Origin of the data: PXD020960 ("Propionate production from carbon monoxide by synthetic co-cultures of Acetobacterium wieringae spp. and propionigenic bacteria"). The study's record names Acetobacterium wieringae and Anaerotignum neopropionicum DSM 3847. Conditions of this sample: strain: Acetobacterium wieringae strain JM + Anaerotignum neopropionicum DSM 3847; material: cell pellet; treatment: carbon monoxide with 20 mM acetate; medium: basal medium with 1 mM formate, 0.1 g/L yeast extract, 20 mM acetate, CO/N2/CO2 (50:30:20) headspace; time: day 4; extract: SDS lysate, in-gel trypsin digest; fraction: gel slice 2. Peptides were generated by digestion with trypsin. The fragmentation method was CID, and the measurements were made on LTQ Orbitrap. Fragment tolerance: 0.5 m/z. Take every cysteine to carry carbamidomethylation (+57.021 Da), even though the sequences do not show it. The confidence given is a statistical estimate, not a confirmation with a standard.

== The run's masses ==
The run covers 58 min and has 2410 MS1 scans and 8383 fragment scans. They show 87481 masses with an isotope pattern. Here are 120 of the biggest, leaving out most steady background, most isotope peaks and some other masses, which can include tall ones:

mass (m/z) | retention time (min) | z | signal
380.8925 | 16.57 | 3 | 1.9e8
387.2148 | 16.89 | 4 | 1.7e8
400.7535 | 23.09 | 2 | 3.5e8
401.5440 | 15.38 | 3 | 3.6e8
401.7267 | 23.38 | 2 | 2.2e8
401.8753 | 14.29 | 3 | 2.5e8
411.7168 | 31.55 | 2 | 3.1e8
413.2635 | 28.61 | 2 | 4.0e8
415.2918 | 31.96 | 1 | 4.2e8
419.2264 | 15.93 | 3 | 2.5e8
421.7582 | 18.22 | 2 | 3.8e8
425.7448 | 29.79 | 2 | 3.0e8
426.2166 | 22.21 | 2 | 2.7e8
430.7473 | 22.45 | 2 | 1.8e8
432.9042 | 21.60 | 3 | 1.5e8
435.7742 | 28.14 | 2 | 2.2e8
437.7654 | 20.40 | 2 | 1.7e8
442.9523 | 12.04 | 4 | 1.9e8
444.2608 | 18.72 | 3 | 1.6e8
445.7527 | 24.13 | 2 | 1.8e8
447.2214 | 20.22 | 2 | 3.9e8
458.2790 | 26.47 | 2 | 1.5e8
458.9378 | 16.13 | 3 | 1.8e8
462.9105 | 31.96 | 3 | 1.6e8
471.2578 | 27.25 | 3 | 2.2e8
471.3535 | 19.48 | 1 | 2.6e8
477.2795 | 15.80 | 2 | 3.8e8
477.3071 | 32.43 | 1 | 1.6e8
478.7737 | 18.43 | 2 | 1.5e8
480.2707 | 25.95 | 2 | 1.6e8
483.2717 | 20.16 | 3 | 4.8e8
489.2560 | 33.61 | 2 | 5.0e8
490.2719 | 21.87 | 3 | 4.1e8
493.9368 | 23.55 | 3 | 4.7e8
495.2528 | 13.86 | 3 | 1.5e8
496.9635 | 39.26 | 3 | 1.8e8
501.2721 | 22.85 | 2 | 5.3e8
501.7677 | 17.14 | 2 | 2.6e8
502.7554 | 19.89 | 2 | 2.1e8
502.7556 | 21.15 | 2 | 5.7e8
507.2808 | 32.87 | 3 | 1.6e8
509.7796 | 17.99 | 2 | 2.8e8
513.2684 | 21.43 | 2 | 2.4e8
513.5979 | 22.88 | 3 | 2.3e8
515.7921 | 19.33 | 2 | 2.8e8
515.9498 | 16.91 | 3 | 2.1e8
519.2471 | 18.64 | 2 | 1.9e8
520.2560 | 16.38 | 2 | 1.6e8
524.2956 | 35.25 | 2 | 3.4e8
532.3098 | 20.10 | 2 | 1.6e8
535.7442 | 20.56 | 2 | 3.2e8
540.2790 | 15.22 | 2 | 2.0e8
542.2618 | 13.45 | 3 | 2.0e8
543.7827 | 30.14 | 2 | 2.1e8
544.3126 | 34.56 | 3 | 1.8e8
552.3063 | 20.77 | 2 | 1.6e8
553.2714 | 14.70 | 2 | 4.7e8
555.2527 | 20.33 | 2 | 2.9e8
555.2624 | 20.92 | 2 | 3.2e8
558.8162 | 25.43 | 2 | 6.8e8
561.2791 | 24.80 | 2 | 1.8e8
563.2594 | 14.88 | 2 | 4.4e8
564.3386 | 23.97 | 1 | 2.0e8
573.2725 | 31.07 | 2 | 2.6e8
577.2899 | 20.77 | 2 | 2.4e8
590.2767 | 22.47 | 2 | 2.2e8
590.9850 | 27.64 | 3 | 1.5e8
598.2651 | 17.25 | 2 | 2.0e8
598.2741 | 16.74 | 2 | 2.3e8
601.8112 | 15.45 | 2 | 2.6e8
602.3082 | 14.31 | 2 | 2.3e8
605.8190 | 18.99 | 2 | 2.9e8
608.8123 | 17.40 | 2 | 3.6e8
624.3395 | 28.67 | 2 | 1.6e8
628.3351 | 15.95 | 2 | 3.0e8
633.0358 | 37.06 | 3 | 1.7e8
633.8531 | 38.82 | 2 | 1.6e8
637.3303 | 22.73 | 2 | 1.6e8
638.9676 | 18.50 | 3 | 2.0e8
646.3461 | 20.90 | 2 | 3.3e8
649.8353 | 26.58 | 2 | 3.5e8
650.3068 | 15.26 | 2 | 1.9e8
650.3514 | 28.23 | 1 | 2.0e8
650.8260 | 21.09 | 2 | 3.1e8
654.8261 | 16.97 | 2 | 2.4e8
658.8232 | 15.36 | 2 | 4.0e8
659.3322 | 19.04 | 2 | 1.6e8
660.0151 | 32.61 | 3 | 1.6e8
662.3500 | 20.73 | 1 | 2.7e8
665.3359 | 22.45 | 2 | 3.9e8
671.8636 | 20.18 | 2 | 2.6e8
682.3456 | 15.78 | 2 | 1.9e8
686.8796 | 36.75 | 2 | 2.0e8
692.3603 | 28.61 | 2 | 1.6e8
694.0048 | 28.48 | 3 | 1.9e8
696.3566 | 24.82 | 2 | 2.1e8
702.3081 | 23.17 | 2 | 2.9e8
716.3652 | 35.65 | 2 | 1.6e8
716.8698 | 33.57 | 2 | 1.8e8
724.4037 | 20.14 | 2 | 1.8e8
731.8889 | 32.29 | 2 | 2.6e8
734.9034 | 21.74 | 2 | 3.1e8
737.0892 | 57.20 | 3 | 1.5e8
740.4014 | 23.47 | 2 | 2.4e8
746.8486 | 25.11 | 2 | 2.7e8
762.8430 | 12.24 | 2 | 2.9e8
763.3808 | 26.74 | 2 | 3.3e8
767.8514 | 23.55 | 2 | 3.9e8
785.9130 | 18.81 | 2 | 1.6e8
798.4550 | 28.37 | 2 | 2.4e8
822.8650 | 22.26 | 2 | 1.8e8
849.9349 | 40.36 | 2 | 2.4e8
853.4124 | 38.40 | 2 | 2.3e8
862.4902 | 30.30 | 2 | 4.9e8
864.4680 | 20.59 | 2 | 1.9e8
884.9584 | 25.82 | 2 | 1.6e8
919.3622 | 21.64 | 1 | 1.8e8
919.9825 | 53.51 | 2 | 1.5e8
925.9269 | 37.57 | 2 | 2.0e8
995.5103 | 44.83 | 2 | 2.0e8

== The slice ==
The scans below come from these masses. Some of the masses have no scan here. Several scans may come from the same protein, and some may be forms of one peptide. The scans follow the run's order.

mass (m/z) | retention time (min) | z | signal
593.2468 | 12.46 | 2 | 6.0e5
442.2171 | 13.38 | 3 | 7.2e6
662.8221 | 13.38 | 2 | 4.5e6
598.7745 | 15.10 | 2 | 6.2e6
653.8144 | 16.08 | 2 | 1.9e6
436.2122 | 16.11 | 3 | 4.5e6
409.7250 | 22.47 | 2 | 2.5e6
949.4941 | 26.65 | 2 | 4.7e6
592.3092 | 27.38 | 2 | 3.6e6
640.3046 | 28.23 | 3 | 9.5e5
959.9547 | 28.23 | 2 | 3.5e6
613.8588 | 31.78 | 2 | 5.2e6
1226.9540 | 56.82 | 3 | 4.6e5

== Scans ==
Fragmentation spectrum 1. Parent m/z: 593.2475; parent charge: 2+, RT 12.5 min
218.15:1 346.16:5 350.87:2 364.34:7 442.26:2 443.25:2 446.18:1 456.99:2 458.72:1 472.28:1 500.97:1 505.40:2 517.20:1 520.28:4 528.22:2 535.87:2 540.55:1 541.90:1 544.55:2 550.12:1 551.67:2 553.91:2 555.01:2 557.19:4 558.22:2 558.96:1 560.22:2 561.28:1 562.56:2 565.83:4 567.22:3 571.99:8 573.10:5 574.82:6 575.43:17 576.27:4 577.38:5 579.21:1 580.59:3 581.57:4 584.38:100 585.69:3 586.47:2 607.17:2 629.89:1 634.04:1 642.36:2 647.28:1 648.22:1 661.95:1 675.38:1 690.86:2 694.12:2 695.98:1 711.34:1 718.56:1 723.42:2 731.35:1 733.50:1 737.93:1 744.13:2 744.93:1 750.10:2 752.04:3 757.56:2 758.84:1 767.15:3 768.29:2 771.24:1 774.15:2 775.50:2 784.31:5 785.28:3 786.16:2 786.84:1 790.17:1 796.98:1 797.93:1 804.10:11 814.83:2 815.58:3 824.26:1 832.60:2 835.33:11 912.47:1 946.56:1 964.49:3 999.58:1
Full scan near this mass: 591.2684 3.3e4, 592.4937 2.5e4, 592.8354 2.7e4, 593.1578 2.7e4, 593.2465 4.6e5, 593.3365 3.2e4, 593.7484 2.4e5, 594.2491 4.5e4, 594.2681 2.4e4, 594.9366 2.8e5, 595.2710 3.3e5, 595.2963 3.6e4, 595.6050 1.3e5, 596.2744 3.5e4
Sequence: none found

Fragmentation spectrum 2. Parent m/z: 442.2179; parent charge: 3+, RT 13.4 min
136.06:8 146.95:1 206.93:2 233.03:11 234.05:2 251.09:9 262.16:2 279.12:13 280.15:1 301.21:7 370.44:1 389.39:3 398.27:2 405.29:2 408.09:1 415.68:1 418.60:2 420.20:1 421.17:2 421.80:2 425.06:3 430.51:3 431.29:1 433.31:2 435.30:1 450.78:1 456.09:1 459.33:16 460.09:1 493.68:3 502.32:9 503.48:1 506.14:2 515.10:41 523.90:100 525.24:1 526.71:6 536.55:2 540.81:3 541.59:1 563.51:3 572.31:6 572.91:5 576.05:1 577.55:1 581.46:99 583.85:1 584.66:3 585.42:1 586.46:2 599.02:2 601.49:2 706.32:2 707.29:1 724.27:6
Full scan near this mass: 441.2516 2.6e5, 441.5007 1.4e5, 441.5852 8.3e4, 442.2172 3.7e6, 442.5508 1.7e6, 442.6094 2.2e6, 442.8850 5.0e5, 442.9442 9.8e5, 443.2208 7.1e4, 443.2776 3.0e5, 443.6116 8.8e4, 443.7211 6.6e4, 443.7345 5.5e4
Sequence: YDESNDVLNKK
Confidence in the match: 99%
Next best: n/a
Identified fragments: 251.09 (a_2); 279.12 (b_2); 301.21 (y_5++); 389.39 (y_3); 459.33 (y_8++); 502.32 (y_4); 503.48 (y_4 M+1); 523.90 (y_9++); 572.31 (y_10-H2O++); 581.46 (y_10++); 724.27 (b_6)

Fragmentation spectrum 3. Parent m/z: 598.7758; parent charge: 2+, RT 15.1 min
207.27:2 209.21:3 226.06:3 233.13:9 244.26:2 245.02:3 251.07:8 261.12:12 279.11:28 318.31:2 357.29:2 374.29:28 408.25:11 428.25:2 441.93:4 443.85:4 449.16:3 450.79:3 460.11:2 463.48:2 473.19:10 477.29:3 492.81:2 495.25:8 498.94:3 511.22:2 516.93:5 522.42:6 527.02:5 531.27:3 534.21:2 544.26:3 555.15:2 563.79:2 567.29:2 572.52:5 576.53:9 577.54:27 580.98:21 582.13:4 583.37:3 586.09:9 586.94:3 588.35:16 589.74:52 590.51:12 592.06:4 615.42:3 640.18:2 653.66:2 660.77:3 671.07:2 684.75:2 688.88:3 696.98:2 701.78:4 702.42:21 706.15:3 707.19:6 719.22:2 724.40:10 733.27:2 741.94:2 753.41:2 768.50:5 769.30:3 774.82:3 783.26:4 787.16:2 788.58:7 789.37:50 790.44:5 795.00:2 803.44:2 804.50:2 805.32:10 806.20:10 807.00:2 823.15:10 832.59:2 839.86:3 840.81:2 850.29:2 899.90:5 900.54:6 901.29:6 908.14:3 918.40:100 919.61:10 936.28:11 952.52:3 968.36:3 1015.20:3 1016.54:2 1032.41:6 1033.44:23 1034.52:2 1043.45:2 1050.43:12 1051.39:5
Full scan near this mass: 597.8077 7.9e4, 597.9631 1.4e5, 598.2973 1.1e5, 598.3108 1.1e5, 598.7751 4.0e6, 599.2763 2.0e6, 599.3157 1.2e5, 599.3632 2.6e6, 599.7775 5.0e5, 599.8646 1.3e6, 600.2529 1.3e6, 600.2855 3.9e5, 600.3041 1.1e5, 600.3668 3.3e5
Relative to scan 2, this peptide measures about 128.09 Da lighter. Shared peaks include that scan's b_2. Shifted by that mass: that scan's y_3 to 261.12 (y_2 here), y_4 to 374.29 (y_3 here).
Sequence: YDESNDVLNK
Confidence in the match: 99%
Next best: n/a
Identified fragments: 251.07 (a_2); 261.12 (y_2); 279.11 (b_2); 357.29 (y_3-NH3); 374.29 (y_3); 408.25 (b_3); 473.19 (y_4); 495.25 (b_4); 588.35 (y_5); 589.74 (precursor-H2O++); 702.42 (y_6); 706.15 (b_6-H2O); 707.19 (b_6-NH3); 789.37 (y_7); 790.44 (y_7 M+1); 805.32 (b_7-H2O); 823.15 (b_7); 918.40 (y_8); 936.28 (b_8); 1032.41 (b_9-H2O); 1033.44 (y_9); 1034.52 (y_9 M+1); 1050.43 (b_9); 1051.39 (b_9 M+1)

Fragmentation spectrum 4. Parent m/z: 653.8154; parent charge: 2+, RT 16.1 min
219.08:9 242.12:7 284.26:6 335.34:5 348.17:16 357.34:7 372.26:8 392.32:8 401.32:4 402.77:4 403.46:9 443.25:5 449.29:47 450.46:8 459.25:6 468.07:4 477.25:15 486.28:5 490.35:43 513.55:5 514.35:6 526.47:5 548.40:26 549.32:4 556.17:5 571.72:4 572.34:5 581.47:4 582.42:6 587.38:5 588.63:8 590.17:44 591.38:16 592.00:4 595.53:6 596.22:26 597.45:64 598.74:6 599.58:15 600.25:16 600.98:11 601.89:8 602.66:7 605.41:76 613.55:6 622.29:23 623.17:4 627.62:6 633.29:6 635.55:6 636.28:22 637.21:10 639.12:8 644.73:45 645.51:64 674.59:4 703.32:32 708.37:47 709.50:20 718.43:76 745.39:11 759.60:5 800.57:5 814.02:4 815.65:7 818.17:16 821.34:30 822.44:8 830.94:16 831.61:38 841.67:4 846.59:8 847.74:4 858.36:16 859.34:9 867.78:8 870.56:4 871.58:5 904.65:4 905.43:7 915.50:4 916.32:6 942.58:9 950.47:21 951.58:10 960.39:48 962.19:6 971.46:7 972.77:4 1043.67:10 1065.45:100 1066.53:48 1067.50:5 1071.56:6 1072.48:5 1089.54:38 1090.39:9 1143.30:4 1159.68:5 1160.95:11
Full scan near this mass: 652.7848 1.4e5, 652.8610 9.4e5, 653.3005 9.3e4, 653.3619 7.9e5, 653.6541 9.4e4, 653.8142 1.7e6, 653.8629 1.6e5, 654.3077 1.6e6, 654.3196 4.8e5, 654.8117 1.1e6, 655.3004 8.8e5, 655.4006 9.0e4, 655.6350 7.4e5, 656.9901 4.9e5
Sequence: IKDELCVGCGR
Confidence in the match: 99%
Next best: n/a
Identified fragments: 242.12 (b_2); 357.34 (b_3); 392.32 (y_3); 449.29 (y_4); 450.46 (y_4 M+1); 486.28 (b_4); 548.40 (y_5); 549.32 (y_5 M+1); 581.47 (b_5-H2O); 582.42 (b_5-NH3); 597.45 (y_10++); 599.58 (b_5); 644.73 (precursor-H2O++); 708.37 (y_6); 709.50 (y_6 M+1); 759.60 (b_6); 821.34 (y_7); 822.44 (y_7 M+1); 858.36 (b_7); 859.34 (b_7 M+1); 915.50 (b_8); 950.47 (y_8); 951.58 (y_8 M+1); 1065.45 (y_9); 1066.53 (y_9 M+1)

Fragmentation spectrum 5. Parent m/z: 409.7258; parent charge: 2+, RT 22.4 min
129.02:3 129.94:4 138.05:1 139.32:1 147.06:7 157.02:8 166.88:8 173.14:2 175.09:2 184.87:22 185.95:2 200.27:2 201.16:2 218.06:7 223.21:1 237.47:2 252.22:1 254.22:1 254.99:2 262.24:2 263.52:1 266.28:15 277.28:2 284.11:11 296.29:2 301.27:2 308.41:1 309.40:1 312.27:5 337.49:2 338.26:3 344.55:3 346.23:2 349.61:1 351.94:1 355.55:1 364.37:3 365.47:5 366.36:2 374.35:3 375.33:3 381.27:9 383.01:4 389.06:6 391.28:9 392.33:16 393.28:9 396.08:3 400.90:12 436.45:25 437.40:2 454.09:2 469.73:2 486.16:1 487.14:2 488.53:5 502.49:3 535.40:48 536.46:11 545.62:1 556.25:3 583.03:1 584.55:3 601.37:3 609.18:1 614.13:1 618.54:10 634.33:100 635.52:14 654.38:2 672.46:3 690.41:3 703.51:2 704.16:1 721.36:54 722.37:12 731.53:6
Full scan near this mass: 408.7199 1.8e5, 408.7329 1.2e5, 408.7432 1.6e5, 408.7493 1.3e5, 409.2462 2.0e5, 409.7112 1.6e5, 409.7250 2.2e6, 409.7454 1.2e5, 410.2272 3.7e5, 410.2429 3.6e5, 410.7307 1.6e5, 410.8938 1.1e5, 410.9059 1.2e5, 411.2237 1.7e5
Sequence: unidentified

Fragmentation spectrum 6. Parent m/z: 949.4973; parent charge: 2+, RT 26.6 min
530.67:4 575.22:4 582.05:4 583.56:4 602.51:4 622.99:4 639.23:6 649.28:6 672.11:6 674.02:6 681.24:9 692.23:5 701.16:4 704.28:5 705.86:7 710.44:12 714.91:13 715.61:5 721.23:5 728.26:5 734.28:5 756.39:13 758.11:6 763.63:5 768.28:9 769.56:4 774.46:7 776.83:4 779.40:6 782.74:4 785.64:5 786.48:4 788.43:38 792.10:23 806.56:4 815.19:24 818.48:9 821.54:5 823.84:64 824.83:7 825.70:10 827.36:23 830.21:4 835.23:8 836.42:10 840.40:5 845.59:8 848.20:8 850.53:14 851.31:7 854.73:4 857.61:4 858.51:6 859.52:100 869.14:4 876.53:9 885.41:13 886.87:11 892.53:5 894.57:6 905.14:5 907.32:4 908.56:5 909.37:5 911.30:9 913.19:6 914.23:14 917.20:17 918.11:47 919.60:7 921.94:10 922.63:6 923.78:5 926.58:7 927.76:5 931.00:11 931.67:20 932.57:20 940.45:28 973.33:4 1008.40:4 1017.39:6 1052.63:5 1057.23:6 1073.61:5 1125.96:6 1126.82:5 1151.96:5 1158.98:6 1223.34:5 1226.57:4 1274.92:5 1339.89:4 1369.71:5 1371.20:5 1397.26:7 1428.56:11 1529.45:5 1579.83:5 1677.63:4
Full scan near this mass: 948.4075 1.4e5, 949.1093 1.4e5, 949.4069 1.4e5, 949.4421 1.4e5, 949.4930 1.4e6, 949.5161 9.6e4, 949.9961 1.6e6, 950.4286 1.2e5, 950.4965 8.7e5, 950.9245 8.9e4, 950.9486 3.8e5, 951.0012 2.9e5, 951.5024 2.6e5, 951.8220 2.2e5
Sequence: no peptide assigned

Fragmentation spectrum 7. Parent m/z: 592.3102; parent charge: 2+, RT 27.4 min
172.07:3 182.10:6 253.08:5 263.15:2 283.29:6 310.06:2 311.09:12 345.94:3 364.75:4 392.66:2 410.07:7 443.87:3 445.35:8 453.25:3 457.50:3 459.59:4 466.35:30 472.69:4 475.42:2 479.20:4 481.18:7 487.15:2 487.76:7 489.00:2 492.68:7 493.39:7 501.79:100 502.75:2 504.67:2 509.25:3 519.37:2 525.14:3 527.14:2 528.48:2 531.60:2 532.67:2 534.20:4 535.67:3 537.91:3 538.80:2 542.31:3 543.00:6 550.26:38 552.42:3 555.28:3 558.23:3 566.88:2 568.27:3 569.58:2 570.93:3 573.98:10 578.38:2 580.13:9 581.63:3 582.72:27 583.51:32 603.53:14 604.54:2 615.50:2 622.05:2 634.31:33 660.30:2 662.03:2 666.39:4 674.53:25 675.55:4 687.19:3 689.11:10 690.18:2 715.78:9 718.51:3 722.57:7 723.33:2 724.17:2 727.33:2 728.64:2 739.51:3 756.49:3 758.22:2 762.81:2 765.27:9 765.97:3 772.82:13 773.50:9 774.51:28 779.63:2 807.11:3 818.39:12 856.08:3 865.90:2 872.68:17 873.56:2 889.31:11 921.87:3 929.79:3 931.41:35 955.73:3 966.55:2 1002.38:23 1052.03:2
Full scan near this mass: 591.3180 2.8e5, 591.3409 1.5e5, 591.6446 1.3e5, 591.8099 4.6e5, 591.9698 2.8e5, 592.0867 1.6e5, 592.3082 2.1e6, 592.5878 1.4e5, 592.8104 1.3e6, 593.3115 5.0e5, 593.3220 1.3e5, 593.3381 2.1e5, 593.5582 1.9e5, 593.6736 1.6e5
Sequence: IHLGEPGNLAY
Confidence in the match: 95%
Next best: n/a
Identified fragments: 182.10 (y_1); 253.08 (y_2); 466.35 (b_9++); 501.79 (b_10++); 550.26 (b_5); 583.51 (precursor-H2O++); 634.31 (y_6); 818.39 (b_8); 931.41 (b_9); 1002.38 (b_10)

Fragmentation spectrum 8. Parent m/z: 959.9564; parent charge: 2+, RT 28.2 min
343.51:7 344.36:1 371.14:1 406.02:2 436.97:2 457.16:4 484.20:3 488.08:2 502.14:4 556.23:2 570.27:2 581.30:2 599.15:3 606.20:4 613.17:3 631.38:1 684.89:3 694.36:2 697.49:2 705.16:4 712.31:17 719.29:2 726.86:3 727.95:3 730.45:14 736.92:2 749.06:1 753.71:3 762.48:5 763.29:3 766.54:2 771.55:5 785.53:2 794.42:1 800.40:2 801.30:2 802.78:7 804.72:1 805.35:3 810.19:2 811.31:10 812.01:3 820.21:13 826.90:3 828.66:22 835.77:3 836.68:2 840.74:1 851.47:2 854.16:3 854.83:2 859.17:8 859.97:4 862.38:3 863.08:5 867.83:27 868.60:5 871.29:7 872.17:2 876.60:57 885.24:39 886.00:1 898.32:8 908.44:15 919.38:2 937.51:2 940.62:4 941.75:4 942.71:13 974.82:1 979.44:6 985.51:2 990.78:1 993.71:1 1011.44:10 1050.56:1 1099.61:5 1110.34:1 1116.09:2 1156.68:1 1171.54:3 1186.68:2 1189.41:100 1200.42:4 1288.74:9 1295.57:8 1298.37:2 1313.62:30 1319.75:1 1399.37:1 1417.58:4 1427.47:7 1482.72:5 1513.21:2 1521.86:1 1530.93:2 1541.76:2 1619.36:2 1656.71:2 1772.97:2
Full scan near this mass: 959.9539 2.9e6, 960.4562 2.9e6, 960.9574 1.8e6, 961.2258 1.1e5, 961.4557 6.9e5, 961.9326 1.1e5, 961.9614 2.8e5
Sequence: GTDDIEVPLAGGECVTSAK
Confidence in the match: 99%
Next best: n/a
Identified fragments: 484.20 (b_5-H2O); 502.14 (b_5); 613.17 (b_6-H2O); 712.31 (b_7-H2O); 730.45 (b_7); 908.44 (y_9); 940.62 (b_9); 979.44 (y_10); 1011.44 (b_10); 1171.54 (y_12-H2O); 1189.41 (y_12); 1288.74 (y_13); 1417.58 (y_14)

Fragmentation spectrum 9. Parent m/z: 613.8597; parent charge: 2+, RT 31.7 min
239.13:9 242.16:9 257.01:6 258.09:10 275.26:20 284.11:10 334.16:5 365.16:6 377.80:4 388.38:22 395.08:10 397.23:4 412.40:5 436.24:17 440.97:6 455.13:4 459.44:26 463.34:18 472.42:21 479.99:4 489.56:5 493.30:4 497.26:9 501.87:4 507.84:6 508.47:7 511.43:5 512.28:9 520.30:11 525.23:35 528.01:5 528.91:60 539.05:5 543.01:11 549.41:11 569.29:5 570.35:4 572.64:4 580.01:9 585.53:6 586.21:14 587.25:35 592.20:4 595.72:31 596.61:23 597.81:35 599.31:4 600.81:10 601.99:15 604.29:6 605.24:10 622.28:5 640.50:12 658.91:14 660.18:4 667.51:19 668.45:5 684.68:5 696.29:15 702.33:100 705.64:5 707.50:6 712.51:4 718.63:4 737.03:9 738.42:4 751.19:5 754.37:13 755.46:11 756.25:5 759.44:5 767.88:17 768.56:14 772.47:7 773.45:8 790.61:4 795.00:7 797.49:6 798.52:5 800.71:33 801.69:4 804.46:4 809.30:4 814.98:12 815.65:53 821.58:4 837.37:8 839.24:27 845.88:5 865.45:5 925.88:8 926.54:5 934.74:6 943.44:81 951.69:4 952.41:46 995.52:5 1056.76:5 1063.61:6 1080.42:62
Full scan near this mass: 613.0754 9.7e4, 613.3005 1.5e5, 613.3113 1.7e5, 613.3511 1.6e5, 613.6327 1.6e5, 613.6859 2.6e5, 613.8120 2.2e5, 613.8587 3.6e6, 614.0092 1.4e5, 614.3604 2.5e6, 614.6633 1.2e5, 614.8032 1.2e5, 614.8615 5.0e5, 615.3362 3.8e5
Sequence: GLIQLDQALQK
Confidence in the match: 99%
Next best: n/a
Identified fragments: 258.09 (y_2-NH3); 275.26 (y_2); 284.11 (b_3); 388.38 (y_3); 395.08 (b_4-NH3); 459.44 (y_4); 472.42 (y_8++); 525.23 (b_5); 528.91 (y_9++); 587.25 (y_5); 622.28 (b_6-H2O); 640.50 (b_6); 702.33 (y_6); 768.56 (b_7); 797.49 (y_7-H2O); 815.65 (y_7); 839.24 (b_8); 926.54 (y_8-NH3); 943.44 (y_8); 952.41 (b_9); 1063.61 (b_10-NH3); 1080.42 (b_10)

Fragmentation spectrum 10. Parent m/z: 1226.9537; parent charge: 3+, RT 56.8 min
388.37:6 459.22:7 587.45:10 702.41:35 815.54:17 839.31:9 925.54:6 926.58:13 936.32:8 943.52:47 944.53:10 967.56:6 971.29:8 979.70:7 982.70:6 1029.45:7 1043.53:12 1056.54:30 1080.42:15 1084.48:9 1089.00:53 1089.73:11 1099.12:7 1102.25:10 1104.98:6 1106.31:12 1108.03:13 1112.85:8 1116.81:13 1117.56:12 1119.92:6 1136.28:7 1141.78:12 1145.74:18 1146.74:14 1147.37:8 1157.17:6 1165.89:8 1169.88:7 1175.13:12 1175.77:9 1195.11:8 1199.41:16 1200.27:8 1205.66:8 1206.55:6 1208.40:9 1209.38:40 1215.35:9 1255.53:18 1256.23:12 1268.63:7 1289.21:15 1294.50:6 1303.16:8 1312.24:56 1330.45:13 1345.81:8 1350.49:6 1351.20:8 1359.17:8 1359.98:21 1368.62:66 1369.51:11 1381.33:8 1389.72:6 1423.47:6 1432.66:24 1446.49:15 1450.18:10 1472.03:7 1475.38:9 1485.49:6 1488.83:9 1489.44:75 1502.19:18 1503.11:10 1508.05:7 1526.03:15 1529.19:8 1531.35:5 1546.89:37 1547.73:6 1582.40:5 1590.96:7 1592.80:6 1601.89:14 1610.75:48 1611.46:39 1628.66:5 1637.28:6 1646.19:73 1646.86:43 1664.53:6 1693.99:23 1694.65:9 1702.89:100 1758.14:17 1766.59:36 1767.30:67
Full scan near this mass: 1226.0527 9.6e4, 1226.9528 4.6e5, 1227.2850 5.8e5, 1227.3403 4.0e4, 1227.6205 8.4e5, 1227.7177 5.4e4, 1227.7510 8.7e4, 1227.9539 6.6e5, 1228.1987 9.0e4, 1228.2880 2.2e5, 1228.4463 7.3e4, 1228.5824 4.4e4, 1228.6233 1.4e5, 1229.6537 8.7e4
Against scan 9, the neutral mass is about 2452.13 Da heavier. The peaks in common include that scan's y_3, y_4, y_5, y_6, y_7 and y_8.
Sequence: DVETALTSTALDLGDPGKDDAFGYGLIQLDQALQK
Confidence in the match: 99%
Next best: n/a
Identified fragments: 388.37 (y_3); 459.22 (y_4); 587.45 (y_5); 702.41 (y_6); 815.54 (y_7); 925.54 (y_8-H2O); 926.58 (y_8-NH3); 943.52 (y_8); 944.53 (y_8 M+1); 1043.53 (b_21++); 1056.54 (y_9); 1084.48 (b_11-H2O); 1089.00 (y_20++); 1108.03 (b_22-H2O++); 1112.85 (y_32+++); 1145.74 (b_23++); 1169.88 (y_10); 1175.13 (y_22++); 1255.53 (b_25++); 1289.21 (y_24++); 1303.16 (b_26-H2O++); 1312.24 (b_26++); 1345.81 (y_25++); 1368.62 (b_27++); 1381.33 (y_26++); 1389.72 (y_12); 1432.66 (b_28++); 1475.38 (y_28++); 1489.44 (b_29++); 1526.03 (y_29++); 1546.89 (b_30++); 1582.40 (y_30++); 1601.89 (b_31-H2O++); 1610.75 (b_31++); 1637.28 (b_32-H2O++); 1646.19 (b_32++); 1693.99 (b_33-H2O++); 1702.89 (b_33++); 1758.14 (b_34-H2O++); 1767.30 (b_34++)

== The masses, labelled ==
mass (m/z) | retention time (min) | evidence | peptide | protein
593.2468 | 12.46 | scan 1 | not assigned | -
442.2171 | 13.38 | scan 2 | YDESNDVLNKK | DUF362 domain-containing protein (A0A5D0WH40)
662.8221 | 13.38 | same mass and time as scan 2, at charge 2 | YDESNDVLNKK | DUF362 domain-containing protein (A0A5D0WH40)
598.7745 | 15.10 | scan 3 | YDESNDVLNK | DUF362 domain-containing protein (A0A5D0WH40)
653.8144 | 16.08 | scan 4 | IKDELCVGCGR | DUF362 domain-containing protein (A0A5D0WH40)
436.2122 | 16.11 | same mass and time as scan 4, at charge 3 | IKDELCVGCGR | DUF362 domain-containing protein (A0A5D0WH40)
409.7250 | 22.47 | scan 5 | not assigned | -
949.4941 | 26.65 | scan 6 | not assigned | -
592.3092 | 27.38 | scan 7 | IHLGEPGNLAY | DUF362 domain-containing protein (A0A5D0WH40)
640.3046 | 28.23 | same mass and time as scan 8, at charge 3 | GTDDIEVPLAGGECVTSAK | DUF362 domain-containing protein (A0A5D0WH40)
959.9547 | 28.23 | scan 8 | GTDDIEVPLAGGECVTSAK | DUF362 domain-containing protein (A0A5D0WH40)
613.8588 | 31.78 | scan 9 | GLIQLDQALQK | S8 family serine peptidase (A0A5D0WNY3)
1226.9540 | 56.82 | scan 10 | DVETALTSTALDLGDPGKDDAFGYGLIQLDQALQK | S8 family serine peptidase (A0A5D0WNY3)

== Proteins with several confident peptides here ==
- Scans 2, 3, 4, 7 and 8: 5 peptides of DUF362 domain-containing protein (FXB42_16170, A0A5D0WH40). These scans cover residues 47-57, 122-140, 224-234 and 248-258 of its 378 residues.
- Scans 9 and 10: 2 peptides of S8 family serine peptidase (FXB42_08405, A0A5D0WNY3). These scans cover residues 395-429 of its 588 residues.